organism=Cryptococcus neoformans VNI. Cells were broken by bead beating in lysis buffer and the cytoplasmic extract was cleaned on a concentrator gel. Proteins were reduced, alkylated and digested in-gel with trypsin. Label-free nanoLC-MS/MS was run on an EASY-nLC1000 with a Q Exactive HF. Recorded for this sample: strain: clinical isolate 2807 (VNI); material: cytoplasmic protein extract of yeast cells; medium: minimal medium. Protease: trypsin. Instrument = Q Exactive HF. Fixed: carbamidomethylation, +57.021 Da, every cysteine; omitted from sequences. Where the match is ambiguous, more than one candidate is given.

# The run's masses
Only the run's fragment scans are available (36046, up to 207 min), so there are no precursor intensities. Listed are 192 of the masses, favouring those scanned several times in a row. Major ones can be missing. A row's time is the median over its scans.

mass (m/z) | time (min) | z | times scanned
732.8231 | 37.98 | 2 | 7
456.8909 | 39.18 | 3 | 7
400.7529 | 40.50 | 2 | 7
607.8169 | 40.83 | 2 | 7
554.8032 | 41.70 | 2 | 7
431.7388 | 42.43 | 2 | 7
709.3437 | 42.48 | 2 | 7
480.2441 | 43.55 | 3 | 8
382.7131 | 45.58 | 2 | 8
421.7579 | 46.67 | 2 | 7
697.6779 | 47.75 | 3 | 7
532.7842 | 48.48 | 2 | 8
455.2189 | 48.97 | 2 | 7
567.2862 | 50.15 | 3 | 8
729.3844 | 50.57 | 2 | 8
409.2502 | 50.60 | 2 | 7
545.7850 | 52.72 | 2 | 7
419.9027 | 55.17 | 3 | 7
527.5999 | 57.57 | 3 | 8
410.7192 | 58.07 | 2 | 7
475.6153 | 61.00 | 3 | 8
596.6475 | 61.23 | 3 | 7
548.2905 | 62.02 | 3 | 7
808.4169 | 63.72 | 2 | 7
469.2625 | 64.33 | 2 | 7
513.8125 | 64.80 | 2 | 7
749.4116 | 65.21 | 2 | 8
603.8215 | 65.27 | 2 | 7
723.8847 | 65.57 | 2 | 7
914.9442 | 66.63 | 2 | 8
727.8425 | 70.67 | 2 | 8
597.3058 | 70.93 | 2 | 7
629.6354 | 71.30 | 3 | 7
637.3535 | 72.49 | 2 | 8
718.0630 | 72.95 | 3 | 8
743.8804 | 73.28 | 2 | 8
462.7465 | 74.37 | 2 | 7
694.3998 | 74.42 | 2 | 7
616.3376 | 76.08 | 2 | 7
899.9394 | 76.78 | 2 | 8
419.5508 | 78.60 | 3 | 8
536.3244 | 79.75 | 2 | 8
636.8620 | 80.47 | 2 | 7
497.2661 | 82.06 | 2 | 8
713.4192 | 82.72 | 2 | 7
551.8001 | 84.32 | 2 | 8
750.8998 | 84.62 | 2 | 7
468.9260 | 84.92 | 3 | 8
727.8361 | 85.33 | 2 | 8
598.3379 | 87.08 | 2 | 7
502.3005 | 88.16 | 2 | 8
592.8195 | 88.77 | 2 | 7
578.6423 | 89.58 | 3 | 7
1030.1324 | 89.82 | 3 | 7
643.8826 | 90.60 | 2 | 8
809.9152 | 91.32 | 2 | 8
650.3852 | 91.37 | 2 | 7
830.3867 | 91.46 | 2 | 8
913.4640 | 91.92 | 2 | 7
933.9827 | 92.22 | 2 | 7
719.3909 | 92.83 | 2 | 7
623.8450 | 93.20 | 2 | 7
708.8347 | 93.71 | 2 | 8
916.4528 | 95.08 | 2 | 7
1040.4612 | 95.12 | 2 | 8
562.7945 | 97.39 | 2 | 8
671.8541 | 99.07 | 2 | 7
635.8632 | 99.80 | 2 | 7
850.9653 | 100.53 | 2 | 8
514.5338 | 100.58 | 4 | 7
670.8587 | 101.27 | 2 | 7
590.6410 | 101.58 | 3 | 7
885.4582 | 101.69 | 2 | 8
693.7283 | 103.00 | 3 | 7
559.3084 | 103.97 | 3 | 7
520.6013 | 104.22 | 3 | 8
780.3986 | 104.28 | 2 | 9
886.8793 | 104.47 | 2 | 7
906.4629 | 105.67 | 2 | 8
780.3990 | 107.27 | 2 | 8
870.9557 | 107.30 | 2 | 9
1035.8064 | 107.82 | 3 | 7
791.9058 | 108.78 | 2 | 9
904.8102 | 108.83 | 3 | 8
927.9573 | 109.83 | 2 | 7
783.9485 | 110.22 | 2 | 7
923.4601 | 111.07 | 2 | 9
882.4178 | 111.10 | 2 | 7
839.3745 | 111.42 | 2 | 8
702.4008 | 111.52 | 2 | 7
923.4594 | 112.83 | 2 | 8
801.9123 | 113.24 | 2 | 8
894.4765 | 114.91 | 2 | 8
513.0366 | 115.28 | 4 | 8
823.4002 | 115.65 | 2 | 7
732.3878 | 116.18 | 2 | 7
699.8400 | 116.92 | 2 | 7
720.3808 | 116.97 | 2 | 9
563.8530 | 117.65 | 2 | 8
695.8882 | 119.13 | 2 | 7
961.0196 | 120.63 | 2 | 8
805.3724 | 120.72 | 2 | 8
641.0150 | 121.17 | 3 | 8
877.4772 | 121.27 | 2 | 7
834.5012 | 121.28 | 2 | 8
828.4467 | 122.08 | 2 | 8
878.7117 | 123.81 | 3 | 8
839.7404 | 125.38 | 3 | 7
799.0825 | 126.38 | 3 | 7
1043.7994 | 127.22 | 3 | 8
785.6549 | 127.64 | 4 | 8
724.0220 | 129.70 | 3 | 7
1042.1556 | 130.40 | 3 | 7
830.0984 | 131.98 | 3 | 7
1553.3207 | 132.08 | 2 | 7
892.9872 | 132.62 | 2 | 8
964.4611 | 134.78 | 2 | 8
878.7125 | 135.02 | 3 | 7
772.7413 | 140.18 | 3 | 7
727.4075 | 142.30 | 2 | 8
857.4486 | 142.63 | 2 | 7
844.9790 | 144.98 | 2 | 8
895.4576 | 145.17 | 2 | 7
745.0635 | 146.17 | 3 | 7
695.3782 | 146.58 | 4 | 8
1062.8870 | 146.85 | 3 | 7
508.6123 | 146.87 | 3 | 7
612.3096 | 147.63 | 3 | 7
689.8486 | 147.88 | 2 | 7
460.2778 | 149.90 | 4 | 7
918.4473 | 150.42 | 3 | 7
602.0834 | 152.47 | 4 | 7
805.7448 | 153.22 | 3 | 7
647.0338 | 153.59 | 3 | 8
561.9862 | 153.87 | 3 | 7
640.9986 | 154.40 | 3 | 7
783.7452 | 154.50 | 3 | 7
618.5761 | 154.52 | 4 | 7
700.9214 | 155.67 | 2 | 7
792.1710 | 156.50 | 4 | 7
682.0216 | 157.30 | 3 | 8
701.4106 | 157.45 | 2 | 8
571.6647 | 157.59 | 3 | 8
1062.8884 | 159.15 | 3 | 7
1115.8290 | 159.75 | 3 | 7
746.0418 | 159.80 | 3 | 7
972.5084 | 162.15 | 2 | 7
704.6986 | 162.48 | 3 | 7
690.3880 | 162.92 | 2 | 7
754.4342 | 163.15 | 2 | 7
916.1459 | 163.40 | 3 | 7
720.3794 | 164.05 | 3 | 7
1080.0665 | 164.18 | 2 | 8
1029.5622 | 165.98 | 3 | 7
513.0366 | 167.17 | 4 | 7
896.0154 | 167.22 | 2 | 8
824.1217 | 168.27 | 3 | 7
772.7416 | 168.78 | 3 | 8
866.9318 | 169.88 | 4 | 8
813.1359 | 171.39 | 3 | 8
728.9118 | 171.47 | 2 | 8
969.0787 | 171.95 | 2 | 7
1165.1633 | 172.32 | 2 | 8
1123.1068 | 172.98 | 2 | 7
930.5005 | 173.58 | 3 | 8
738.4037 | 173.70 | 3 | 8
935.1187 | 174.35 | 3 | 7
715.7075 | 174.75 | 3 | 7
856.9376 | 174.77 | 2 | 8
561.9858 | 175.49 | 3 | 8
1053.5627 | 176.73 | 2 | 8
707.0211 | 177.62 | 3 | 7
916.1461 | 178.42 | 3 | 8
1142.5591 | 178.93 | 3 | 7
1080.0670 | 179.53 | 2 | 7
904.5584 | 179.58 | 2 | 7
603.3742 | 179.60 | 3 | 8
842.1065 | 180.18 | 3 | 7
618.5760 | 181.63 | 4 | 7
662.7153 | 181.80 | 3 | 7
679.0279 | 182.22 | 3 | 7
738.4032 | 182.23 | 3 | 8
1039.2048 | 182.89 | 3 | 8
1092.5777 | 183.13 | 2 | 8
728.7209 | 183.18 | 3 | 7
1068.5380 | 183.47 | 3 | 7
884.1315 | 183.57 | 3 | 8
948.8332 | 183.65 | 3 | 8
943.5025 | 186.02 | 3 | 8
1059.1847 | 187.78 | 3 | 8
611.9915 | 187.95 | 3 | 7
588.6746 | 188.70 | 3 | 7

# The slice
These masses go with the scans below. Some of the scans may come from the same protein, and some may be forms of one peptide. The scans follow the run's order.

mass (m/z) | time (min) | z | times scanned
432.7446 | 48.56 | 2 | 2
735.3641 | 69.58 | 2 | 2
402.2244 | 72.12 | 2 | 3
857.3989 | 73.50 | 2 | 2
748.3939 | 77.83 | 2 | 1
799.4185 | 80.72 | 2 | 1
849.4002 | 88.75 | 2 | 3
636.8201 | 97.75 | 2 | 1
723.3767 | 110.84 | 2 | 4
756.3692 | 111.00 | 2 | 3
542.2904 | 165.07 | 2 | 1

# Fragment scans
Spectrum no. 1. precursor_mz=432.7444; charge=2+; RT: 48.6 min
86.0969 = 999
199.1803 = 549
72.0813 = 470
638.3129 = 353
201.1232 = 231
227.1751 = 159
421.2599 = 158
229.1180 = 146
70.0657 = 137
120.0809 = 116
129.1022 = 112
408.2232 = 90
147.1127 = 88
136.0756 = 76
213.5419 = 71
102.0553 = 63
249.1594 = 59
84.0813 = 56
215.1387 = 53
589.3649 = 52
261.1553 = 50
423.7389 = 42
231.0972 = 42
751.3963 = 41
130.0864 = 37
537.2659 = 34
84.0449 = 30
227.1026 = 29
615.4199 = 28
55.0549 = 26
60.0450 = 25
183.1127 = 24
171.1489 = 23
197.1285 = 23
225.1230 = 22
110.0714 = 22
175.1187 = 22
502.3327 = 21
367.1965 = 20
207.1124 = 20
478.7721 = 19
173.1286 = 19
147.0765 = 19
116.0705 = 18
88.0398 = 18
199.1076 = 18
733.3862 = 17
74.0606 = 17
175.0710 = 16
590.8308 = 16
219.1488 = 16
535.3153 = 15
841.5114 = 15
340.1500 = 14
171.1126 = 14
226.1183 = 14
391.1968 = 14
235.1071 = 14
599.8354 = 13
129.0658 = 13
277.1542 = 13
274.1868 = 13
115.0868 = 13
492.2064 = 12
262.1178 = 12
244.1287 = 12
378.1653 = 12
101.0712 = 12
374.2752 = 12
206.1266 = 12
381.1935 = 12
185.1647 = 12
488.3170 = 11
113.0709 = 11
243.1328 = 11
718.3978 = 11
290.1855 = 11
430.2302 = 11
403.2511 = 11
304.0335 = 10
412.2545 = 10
Fragment assignments: none made
Putative IDs: none found

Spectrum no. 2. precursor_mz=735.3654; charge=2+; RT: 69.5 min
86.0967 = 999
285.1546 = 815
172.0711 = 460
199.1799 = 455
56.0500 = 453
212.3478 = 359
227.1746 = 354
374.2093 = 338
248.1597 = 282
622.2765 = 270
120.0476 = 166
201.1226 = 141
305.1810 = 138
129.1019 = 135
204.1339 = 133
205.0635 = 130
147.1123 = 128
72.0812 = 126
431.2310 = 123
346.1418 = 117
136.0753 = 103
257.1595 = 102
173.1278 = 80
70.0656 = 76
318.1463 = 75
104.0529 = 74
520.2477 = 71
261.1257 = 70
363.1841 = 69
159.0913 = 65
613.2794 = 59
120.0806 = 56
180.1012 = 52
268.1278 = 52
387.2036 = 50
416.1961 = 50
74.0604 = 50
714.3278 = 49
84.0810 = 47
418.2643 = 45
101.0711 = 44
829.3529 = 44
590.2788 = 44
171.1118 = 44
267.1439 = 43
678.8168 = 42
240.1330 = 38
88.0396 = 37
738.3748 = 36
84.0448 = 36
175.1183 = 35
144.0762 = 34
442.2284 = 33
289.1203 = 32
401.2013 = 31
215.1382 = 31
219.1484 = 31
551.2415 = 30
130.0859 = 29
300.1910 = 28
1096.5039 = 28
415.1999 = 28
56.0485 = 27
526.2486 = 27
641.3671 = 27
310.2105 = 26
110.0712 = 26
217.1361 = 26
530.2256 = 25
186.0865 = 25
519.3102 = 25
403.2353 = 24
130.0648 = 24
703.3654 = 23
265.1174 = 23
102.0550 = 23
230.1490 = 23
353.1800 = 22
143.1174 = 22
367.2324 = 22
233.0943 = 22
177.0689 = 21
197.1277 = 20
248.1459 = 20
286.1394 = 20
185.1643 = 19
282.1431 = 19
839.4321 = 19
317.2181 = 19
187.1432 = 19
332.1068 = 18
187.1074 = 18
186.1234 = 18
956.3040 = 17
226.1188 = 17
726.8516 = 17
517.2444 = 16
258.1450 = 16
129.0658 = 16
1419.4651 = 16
Fragment assignments: 147.1123 y1+; 248.1597 y2+; 363.1841 y3+; 526.2486 y4+; 613.2794 y5+; 714.3278 y6+; 829.3529 y7+; 520.2477 y9++; 1096.5039 y10+; 622.2765 y11++; 678.8168 y12++; 227.1746 b2+; 374.2093 b3+; 431.2310 b4+; 641.3671 b6+; 129.1019 y1-H2O+; 130.0859 y1-NH3+; 230.1490 y2-H2O+; 590.2788 y11-CH4SO++; 310.2105 b3-CH4SO+; 367.2324 b4-CH4SO+; 839.4321 b8-H2O+; 199.1799 a2+; 403.2353 a4+; 703.3654 precursor-CH4SO++; 726.8516 precursor-NH3++; 177.0689 internal M(+15.99)G-CO; 205.0635 internal M(+15.99)G; 261.1257 internal LM(+15.99); 318.1463 internal LM(+15.99)G; 415.1999 internal LM(+15.99)GP; 70.0656 immonium P; 74.0604 immonium T; 84.0810 immonium K-NH3; 86.0967 immonium L/I; 88.0396 immonium D; 104.0529 immonium M; 136.0753 immonium Y
Putative IDs: {"LLM(+15.99)GPIDTSYDTK": 0.99}
From: VWFA domain-containing protein (CNAG_02585, J9VI43)

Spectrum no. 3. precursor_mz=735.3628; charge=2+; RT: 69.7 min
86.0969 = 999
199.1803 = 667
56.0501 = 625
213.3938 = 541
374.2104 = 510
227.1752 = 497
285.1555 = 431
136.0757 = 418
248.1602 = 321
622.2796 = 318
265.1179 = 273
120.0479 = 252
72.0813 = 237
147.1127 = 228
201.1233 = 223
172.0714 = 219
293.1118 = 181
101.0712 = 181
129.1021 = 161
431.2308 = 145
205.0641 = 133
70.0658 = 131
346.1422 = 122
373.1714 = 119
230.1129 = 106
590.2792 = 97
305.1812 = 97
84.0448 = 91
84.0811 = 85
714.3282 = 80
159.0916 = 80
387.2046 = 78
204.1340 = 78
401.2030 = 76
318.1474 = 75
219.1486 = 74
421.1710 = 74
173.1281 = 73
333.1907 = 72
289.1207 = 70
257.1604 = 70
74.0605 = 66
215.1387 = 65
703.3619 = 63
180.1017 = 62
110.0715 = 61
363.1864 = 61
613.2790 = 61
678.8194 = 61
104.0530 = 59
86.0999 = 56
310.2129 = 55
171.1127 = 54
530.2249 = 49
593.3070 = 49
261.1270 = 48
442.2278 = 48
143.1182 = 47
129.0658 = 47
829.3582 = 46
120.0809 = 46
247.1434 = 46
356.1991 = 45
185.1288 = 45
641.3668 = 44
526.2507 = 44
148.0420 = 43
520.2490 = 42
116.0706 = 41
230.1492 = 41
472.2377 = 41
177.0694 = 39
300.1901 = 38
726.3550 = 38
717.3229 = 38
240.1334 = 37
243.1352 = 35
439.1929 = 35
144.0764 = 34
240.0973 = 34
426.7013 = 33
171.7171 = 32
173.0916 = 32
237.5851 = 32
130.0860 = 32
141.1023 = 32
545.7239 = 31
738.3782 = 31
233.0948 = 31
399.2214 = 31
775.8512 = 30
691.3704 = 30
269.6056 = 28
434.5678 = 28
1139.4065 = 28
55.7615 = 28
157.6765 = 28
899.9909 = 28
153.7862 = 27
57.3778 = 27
The same precursor as scan 2 and at about the same time. Recurring here: scan 2's y3+, y4+, y5+, y6+, y7+, y9++, y11++ and y12++.
Fragment assignments: 147.1127 y1+; 248.1602 y2+; 363.1864 y3+; 526.2507 y4+; 613.2790 y5+; 714.3282 y6+; 829.3582 y7+; 520.2490 y9++; 622.2796 y11++; 678.8194 y12++; 227.1752 b2+; 374.2104 b3+; 431.2308 b4+; 641.3668 b6+; 129.1021 y1-H2O+; 130.0860 y1-NH3+; 230.1492 y2-H2O+; 590.2792 y11-CH4SO++; 310.2129 b3-CH4SO+; 356.1991 b3-H2O+; 738.3782 b7-H2O+; 199.1803 a2+; 703.3619 precursor-CH4SO++; 726.3550 precursor-H2O++; 177.0694 internal M(+15.99)G-CO; 205.0641 internal M(+15.99)G; 261.1270 internal LM(+15.99); 318.1474 internal LM(+15.99)G; 70.0658 immonium P; 74.0605 immonium T; 84.0811 immonium K-NH3; 86.0969 immonium L/I; 104.0530 immonium M; 136.0757 immonium Y
Putative IDs: {"LLM(+15.99)GPIDTSYDTK": 0.99}
From: VWFA domain-containing protein (CNAG_02585, J9VI43)

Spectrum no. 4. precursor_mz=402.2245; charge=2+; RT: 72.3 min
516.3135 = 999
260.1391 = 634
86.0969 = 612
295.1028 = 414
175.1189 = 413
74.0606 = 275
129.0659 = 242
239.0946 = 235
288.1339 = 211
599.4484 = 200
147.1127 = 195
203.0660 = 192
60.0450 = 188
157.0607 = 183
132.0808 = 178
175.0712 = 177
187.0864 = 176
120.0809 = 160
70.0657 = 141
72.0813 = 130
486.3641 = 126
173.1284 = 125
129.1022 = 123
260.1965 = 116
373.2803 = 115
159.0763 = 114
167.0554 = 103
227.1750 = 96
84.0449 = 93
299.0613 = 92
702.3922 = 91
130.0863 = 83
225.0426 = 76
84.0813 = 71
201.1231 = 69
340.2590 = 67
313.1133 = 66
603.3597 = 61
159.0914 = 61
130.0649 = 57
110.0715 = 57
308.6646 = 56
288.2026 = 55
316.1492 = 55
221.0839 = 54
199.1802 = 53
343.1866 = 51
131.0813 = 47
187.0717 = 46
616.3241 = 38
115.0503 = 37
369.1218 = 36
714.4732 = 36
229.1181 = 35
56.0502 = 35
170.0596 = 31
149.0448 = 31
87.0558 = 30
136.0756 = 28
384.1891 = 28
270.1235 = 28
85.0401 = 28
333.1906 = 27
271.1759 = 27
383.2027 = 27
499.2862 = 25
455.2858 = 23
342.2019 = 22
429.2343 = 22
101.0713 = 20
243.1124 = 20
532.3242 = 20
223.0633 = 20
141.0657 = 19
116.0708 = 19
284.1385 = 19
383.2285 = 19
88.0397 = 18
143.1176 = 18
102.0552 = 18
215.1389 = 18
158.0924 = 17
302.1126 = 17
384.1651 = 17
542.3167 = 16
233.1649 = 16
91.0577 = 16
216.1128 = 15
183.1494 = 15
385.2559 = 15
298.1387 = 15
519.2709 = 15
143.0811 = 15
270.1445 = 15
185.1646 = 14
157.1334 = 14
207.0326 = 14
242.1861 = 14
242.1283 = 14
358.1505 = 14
Fragment assignments: none made
Putative IDs: no reliable match

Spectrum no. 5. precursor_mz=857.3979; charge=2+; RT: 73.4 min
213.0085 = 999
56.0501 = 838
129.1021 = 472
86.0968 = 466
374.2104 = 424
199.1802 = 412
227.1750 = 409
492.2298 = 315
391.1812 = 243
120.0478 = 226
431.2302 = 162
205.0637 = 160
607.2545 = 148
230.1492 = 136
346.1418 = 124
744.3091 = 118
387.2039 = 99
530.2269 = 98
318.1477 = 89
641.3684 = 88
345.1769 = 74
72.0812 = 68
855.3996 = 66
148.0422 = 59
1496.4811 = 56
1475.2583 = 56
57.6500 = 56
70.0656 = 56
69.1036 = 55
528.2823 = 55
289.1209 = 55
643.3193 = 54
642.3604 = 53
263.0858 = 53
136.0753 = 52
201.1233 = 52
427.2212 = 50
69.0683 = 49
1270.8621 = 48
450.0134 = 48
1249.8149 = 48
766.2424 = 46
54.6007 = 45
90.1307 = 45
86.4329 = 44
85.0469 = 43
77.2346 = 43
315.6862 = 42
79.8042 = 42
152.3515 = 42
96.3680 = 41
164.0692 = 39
Relative to scan 2, this peptide measures about 244.07 Da heavier. The peaks in common include that scan's b2+, b3+, b4+ and b6+. Shifted by that mass, divided by the ion's charge: that scan's y1+ to 391.1812 (y3+ here), y2+ to 492.2298 (y4+ here), y3+ to 607.2545 (y5+ here), y11++ to 744.3091 (y13++ here).
Fragment assignments: 263.0858 y2+; 391.1812 y3+; 492.2298 y4+; 607.2545 y5+; 744.3091 y13++; 227.1750 b2+; 374.2104 b3+; 431.2302 b4+; 528.2823 b5+; 641.3684 b6+; 199.1802 a2+; 318.1477 internal LM(+15.99)G; 345.1769 internal DTK; 70.0656 immonium P; 86.0968 immonium L/I; 136.0753 immonium Y
Putative IDs: {"LLM(+15.99)GPIDTSYDTKDE": 0.99}
From: VWFA domain-containing protein (CNAG_02585, J9VI43)

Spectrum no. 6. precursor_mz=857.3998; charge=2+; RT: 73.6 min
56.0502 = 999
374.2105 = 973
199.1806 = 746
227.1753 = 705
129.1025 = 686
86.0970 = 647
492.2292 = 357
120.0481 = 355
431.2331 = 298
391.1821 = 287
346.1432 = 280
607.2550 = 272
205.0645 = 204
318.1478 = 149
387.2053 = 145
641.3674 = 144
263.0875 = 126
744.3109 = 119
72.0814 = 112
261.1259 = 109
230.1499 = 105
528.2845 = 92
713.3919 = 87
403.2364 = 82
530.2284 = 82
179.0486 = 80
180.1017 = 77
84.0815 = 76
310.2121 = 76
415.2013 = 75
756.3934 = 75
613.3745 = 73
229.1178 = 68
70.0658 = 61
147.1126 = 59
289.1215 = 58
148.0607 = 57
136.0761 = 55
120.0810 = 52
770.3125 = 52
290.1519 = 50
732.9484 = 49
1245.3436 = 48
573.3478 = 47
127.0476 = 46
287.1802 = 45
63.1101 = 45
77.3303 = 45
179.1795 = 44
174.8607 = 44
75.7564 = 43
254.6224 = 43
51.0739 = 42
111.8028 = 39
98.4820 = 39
The same precursor as scan 5 and at about the same time. The peaks in common include that scan's b4+, b5+, b6+, y2+, y3+, y4+, y5+ and y13++.
Fragment assignments: 148.0607 y1+; 263.0875 y2+; 391.1821 y3+; 492.2292 y4+; 607.2550 y5+; 770.3125 y6+; 744.3109 y13++; 227.1753 b2+; 374.2105 b3+; 431.2331 b4+; 528.2845 b5+; 641.3674 b6+; 756.3934 b7+; 310.2121 b3-CH4SO+; 199.1806 a2+; 403.2364 a4+; 613.3745 a6+; 205.0645 internal M(+15.99)G; 229.1178 internal ID; 230.1499 internal TK; 261.1259 internal LM(+15.99); 318.1478 internal LM(+15.99)G; 415.2013 internal LM(+15.99)GP; 70.0658 immonium P; 84.0815 immonium K-NH3; 86.0970 immonium L/I; 136.0761 immonium Y
Putative IDs: {"LLM(+15.99)GPIDTSYDTKDE": 0.99}
From: VWFA domain-containing protein (CNAG_02585, J9VI43)

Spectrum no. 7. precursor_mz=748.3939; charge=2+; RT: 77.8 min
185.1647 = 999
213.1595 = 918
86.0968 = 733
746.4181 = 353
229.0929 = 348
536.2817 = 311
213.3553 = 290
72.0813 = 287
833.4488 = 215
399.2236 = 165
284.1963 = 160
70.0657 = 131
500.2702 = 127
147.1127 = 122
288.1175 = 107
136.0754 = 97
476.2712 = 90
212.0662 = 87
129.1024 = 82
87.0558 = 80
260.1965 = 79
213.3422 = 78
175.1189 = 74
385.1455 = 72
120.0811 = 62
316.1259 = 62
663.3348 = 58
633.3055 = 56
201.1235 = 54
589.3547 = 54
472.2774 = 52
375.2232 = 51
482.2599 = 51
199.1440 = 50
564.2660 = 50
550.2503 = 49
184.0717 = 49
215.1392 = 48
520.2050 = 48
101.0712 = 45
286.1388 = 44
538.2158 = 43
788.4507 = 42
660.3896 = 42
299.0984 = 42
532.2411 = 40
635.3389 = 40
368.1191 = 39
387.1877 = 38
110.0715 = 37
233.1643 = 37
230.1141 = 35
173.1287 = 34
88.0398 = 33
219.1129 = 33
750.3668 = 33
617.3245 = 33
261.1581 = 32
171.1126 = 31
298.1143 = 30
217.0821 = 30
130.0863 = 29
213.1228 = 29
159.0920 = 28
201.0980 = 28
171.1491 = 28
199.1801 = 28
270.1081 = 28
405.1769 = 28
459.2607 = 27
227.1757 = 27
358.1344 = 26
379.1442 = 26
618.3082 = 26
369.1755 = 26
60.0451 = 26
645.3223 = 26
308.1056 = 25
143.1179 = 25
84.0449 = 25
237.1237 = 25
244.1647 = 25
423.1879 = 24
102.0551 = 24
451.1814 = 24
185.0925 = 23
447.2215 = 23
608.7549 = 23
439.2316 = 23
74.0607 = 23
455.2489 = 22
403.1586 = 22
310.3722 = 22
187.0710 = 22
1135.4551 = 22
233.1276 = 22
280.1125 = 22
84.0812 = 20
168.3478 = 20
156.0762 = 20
Fragment assignments: 175.1189 y1+; 439.2316 y3+; 536.2817 y4+; 746.4181 y6+; 833.4488 y7+; 213.1595 b2+; 284.1963 b3+; 399.2236 b4+; 500.2702 b5+; 663.3348 b6+; 750.3668 b7+; 633.3055 y11-H2O++; 482.2599 b5-H2O+; 645.3223 b6-H2O+; 185.1647 a2+; 472.2774 a5+; 635.3389 a6+; 143.1179 internal VA-CO; 171.1126 internal VA; 185.0925 internal SP; 187.0710 internal AD; 217.0821 internal DT; 270.1081 internal ADT-H2O; 286.1388 internal VAD; 288.1175 internal ADT; 387.1877 internal VADT; 451.1814 internal ADTY; 60.0451 immonium S; 70.0657 immonium P; 72.0813 immonium V; 74.0607 immonium T; 86.0968 immonium L/I; 88.0398 immonium D; 136.0754 immonium Y
Putative IDs: {"IVADTYSPLPTYR": 0.99}
From: Uncharacterized protein (CNAG_04680, J9VTF6)

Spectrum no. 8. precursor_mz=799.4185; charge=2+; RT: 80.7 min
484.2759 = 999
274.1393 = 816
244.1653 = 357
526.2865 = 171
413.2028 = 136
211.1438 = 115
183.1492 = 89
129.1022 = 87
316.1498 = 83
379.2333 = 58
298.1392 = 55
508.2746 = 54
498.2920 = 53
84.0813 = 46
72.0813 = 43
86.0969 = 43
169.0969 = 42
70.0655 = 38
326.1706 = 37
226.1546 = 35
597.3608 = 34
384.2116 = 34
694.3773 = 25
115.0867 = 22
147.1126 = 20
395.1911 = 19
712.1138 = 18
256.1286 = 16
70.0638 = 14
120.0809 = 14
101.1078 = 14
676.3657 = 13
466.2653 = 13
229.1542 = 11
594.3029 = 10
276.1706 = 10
Fragment assignments: none made
Putative IDs: none found

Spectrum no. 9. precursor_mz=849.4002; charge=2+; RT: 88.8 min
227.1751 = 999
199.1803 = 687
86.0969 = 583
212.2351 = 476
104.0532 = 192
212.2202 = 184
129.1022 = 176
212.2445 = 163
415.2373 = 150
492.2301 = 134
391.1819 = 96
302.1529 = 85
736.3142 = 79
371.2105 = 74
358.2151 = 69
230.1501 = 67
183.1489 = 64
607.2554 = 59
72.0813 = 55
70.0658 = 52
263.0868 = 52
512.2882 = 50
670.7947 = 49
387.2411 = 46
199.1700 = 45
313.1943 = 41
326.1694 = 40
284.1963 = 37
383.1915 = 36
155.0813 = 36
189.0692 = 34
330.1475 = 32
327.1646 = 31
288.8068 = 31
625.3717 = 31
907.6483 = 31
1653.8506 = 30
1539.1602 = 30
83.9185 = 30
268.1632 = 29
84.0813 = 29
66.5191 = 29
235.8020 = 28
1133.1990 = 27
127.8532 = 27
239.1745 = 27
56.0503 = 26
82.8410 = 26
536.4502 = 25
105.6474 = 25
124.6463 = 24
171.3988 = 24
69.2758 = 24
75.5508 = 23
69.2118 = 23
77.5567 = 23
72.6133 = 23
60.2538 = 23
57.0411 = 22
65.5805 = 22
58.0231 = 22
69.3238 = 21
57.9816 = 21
Against scan 5, this peptide measures about 16.00 Da lighter. The peaks in common include scan 5's b2+, y2+, y3+, y4+ and y5+. Moved by the same mass, divided by the ion's charge: that scan's b3+ to 358.2151, b4+ to 415.2373, b5+ to 512.2882, b6+ to 625.3717, y13++ to 736.3142.
Fragment assignments: 263.0868 y2+; 391.1819 y3+; 492.2301 y4+; 607.2554 y5+; 670.7947 y12++; 736.3142 y13++; 227.1751 b2+; 358.2151 b3+; 415.2373 b4+; 512.2882 b5+; 625.3717 b6+; 199.1803 a2+; 387.2411 a4+; 155.0813 internal GP; 189.0692 internal MG; 230.1501 internal TK; 268.1632 internal GPI; 302.1529 internal LMG; 326.1694 internal PID; 383.1915 internal GPID; 70.0658 immonium P; 84.0813 immonium K-NH3; 86.0969 immonium L/I; 104.0532 immonium M
Putative IDs: {"LLMGPIDTSYDTKDE": 0.99}
From: VWFA domain-containing protein (CNAG_02585, J9VI43)

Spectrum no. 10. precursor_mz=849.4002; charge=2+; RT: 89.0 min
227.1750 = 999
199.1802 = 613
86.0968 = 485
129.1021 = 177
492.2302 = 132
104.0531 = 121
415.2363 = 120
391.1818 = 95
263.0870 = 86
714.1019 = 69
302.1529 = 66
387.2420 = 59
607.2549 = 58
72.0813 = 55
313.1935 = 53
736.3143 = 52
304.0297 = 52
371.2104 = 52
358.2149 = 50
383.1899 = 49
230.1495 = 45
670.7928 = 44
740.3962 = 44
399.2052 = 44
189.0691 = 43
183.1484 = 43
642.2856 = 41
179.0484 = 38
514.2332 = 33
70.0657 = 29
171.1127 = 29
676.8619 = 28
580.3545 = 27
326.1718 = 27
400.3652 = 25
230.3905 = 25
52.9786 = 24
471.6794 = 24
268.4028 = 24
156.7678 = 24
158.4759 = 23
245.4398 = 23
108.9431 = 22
The same precursor as scan 9 and at about the same time. The peaks in common include scan 9's b3+, b4+, y2+, y3+, y4+, y5+, y12++ and y13++.
Fragment assignments: 263.0870 y2+; 391.1818 y3+; 492.2302 y4+; 607.2549 y5+; 642.2856 y11++; 670.7928 y12++; 736.3143 y13++; 227.1750 b2+; 358.2149 b3+; 415.2363 b4+; 740.3962 b7+; 199.1802 a2+; 387.2420 a4+; 189.0691 internal MG; 230.1495 internal TK; 302.1529 internal LMG; 326.1718 internal PID; 383.1899 internal GPID; 399.2052 internal LMGP; 70.0657 immonium P; 86.0968 immonium L/I; 104.0531 immonium M
Putative IDs: {"LLMGPIDTSYDTKDE": 0.99}
From: VWFA domain-containing protein (CNAG_02585, J9VI43)

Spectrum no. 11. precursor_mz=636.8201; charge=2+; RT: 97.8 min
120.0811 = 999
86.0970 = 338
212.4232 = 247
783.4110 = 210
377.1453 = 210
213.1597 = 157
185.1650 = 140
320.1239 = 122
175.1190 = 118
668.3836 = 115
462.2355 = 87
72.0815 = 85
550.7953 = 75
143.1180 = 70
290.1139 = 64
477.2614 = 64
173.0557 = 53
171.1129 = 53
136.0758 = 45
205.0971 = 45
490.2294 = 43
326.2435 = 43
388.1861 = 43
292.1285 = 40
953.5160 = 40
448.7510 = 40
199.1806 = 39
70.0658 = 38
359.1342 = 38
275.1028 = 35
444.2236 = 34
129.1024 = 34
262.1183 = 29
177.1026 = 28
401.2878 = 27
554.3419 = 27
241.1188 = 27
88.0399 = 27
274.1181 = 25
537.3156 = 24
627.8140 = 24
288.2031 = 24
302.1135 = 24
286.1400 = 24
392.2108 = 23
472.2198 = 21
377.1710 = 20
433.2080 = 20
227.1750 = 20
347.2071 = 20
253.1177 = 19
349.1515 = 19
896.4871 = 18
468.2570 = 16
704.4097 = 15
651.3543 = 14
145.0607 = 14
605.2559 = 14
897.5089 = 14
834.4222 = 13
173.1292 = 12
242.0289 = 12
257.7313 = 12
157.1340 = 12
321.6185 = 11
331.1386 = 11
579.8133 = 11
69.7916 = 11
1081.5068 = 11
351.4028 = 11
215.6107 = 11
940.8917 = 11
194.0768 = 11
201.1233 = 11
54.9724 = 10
Fragment assignments: none made
Putative IDs: unknown

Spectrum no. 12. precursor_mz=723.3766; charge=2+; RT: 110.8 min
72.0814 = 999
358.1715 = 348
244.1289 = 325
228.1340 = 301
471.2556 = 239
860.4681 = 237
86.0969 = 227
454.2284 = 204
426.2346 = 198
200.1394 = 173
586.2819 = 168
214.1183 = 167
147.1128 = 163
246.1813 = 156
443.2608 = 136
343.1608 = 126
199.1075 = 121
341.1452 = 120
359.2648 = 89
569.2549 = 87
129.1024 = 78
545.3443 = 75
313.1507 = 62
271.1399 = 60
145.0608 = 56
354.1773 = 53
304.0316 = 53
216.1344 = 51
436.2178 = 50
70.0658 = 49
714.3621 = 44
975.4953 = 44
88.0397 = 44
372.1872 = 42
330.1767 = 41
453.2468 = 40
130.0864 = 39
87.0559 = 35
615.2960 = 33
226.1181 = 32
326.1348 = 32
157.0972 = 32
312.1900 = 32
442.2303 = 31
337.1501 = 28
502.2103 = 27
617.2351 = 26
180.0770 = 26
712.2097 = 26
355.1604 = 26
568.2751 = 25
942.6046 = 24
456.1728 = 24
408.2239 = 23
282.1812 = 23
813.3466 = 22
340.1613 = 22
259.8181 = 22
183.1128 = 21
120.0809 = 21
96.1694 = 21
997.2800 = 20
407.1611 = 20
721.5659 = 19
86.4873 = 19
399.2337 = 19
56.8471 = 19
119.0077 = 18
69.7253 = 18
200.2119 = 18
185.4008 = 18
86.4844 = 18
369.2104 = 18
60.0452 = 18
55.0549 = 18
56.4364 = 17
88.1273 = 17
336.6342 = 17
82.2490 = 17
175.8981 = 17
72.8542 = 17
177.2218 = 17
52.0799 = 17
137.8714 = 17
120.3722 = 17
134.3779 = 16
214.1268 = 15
Fragment assignments: 147.1128 y1+; 246.1813 y2+; 359.2648 y3+; 545.3443 y4+; 860.4681 y7+; 975.4953 y8+; 145.0608 b2+; 244.1289 b3+; 358.1715 b4+; 471.2556 b5+; 586.2819 b6+; 129.1024 y1-H2O+; 130.0864 y1-NH3+; 226.1181 b3-H2O+; 340.1613 b4-H2O+; 341.1452 b4-NH3+; 453.2468 b5-H2O+; 454.2284 b5-NH3+; 568.2751 b6-H2O+; 569.2549 b6-NH3+; 60.0452 a1+; 216.1344 a3+; 330.1767 a4+; 443.2608 a5+; 157.0972 internal GV; 200.1394 internal NL-CO; 214.1183 internal VN; 228.1340 internal NL; 271.1399 internal GVN; 343.1608 internal NLD; 442.2303 internal VNLD; 502.2103 internal PSMW; 615.2960 internal PSMWI; 714.3621 internal PSMWIV; 70.0658 immonium P; 72.0814 immonium V; 86.0969 immonium L/I; 87.0559 immonium N; 88.0397 immonium D
Putative IDs: {"SGVNLDPSMWIVK": 0.99}
From: VWFA domain-containing protein (CNAG_02585, J9VI43)

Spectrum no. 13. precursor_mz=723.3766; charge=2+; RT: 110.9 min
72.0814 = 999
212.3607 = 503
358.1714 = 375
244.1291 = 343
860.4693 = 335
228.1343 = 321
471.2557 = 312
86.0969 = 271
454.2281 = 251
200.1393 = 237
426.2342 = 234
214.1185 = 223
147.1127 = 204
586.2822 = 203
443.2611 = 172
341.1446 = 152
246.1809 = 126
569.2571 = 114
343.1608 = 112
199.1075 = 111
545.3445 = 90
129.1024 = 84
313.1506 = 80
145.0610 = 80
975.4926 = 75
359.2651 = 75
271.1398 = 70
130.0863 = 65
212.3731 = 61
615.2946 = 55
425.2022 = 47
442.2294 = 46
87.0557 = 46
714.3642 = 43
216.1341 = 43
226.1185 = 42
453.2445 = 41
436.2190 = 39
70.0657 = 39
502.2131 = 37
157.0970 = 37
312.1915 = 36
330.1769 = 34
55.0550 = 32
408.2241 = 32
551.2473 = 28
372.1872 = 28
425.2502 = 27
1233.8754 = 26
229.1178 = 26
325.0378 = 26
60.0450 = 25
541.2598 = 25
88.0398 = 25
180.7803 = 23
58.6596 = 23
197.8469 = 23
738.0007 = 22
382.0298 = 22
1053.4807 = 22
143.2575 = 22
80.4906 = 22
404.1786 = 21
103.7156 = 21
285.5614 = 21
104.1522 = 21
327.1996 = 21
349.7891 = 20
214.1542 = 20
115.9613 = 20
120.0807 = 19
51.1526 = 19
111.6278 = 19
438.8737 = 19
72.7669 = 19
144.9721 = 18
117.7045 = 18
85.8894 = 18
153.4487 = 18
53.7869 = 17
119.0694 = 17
The same precursor as scan 12 and at about the same time. The peaks in common include scan 12's b5+, b6+, y1+, y2+, y3+, y4+, y7+ and y8+.
Fragment assignments: 147.1127 y1+; 246.1809 y2+; 359.2651 y3+; 545.3445 y4+; 860.4693 y7+; 975.4926 y8+; 145.0610 b2+; 244.1291 b3+; 358.1714 b4+; 471.2557 b5+; 586.2822 b6+; 129.1024 y1-H2O+; 130.0863 y1-NH3+; 226.1185 b3-H2O+; 341.1446 b4-NH3+; 453.2445 b5-H2O+; 454.2281 b5-NH3+; 569.2571 b6-NH3+; 60.0450 a1+; 216.1341 a3+; 330.1769 a4+; 443.2611 a5+; 714.3642 precursor-H2O++; 157.0970 internal GV; 200.1393 internal NL-CO; 214.1185 internal VN; 228.1343 internal NL; 229.1178 internal LD; 271.1398 internal GVN; 327.1996 internal VNL; 343.1608 internal NLD; 442.2294 internal VNLD; 502.2131 internal PSMW; 615.2946 internal PSMWI; 70.0657 immonium P; 72.0814 immonium V; 86.0969 immonium L/I; 87.0557 immonium N; 88.0398 immonium D
Putative IDs: {"SGVNLDPSMWIVK": 0.99}
From: VWFA domain-containing protein (CNAG_02585, J9VI43)

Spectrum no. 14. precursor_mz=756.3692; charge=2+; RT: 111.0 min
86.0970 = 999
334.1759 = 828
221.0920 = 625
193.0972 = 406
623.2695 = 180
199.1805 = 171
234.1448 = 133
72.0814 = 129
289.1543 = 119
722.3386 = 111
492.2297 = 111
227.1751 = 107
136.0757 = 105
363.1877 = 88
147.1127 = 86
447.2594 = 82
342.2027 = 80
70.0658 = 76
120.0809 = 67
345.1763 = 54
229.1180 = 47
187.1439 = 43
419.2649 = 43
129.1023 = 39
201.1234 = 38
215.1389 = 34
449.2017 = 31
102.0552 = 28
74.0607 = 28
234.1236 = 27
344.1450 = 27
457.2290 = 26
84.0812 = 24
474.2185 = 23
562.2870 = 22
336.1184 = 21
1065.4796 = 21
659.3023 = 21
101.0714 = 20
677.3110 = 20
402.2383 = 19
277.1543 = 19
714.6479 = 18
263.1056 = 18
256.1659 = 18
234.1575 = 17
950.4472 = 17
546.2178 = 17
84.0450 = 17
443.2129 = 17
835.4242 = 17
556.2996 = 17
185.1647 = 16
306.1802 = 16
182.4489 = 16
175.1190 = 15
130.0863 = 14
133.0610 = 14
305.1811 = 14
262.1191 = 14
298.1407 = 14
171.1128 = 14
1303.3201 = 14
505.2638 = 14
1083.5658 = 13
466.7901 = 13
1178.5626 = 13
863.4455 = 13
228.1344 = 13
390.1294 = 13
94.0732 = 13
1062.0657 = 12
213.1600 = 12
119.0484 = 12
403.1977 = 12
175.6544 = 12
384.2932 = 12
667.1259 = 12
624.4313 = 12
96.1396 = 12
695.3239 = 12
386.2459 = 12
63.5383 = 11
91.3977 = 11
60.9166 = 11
Fragment assignments: 147.1127 y1+; 234.1448 y2+; 363.1877 y3+; 492.2297 y4+; 623.2695 y5+; 722.3386 y6+; 835.4242 y7+; 950.4472 y8+; 1065.4796 y9+; 1178.5626 y10+; 221.0920 b2+; 334.1759 b3+; 447.2594 b4+; 562.2870 b5+; 677.3110 b6+; 129.1023 y1-H2O+; 130.0863 y1-NH3+; 345.1763 y3-H2O+; 474.2185 y4-H2O+; 659.3023 b6-H2O+; 193.0972 a2+; 306.1802 a3+; 419.2649 a4+; 185.1647 internal LV-CO; 199.1805 internal LL-CO; 201.1234 internal LD-CO; 213.1600 internal LV; 227.1751 internal LL; 229.1180 internal LD; 277.1543 internal YL; 342.2027 internal LLD; 344.1450 internal LDD; 390.1294 internal MEE; 443.2129 internal DDLV; 457.2290 internal LLDD; 505.2638 internal YLLD; 72.0814 immonium V; 84.0450 immonium E-H2O; 84.0812 immonium K-NH3; 86.0970 immonium L/I; 102.0552 immonium E; 136.0757 immonium Y
Putative IDs: {"GYLLDDLVMEESK": 0.99}
From: Complex III subunit 7 (CNAG_01323, J9VQC2)

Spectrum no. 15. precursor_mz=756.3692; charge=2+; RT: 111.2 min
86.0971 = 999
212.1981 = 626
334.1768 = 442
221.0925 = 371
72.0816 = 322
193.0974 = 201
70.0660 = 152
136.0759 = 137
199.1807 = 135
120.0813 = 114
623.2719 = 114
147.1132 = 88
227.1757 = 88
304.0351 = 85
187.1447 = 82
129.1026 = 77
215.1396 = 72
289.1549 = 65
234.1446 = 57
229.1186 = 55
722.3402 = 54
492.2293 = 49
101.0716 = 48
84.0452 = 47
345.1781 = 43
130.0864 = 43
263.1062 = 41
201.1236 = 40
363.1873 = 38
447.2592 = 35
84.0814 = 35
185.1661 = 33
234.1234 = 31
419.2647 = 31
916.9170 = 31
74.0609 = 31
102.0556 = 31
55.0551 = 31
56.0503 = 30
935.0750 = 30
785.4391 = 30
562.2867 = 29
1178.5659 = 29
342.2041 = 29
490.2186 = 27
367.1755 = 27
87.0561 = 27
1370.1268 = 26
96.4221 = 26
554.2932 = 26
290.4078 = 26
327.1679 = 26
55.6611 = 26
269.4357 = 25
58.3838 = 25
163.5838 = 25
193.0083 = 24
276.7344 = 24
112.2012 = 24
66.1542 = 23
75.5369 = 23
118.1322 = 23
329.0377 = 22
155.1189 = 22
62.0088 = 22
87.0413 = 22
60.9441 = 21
Same precursor as scan 14 and at about the same time. Shared peaks include that scan's b5+, y1+, y2+, y3+, y4+, y5+, y6+ and y10+.
Fragment assignments: 147.1132 y1+; 234.1446 y2+; 363.1873 y3+; 492.2293 y4+; 623.2719 y5+; 722.3402 y6+; 1178.5659 y10+; 221.0925 b2+; 334.1768 b3+; 447.2592 b4+; 562.2867 b5+; 129.1026 y1-H2O+; 130.0864 y1-NH3+; 345.1781 y3-H2O+; 193.0974 a2+; 419.2647 a4+; 199.1807 internal LL-CO; 201.1236 internal LD-CO; 227.1757 internal LL; 229.1186 internal LD; 342.2041 internal LLD; 72.0816 immonium V; 84.0452 immonium E-H2O; 84.0814 immonium K-NH3; 86.0971 immonium L/I; 102.0556 immonium E; 136.0759 immonium Y
Putative IDs: {"GYLLDDLVMEESK": 0.99}
From: Complex III subunit 7 (CNAG_01323, J9VQC2)

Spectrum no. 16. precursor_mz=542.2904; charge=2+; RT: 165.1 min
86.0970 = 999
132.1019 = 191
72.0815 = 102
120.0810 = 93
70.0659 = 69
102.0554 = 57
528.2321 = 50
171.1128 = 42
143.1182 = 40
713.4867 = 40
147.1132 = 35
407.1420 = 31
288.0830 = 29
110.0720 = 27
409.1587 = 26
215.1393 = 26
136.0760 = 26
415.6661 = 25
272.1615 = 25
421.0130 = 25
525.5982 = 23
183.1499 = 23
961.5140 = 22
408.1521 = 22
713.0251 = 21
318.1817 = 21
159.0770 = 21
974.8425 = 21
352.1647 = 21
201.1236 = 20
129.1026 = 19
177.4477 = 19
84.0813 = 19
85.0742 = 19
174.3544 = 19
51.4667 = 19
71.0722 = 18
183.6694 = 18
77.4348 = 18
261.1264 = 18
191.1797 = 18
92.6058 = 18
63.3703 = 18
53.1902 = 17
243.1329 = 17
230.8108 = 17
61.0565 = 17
Fragment assignments: none made
Putative IDs: none found

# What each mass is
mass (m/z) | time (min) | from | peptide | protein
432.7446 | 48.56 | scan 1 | unassigned | -
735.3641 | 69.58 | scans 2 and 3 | LLM(+15.99)GPIDTSYDTK | VWFA domain-containing protein (J9VI43)
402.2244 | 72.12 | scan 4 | unassigned | -
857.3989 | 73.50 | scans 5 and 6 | LLM(+15.99)GPIDTSYDTKDE | VWFA domain-containing protein (J9VI43)
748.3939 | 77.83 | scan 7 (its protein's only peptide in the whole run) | IVADTYSPLPTYR | Uncharacterized protein (J9VTF6) (rests on one peptide)
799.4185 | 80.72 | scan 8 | unassigned | -
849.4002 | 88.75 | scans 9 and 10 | LLMGPIDTSYDTKDE | VWFA domain-containing protein (J9VI43)
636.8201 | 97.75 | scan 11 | unassigned | -
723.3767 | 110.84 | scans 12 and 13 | SGVNLDPSMWIVK | VWFA domain-containing protein (J9VI43)
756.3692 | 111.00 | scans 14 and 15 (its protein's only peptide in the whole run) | GYLLDDLVMEESK | Complex III subunit 7 (J9VQC2) (rests on one peptide)
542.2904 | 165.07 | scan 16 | unassigned | -

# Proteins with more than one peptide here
- Scans 2, 3, 5, 6, 9, 10, 12 and 13: 3 peptides of VWFA domain-containing protein (CNAG_02585, J9VI43). These scans cover residues 454-481 of its 481 residues.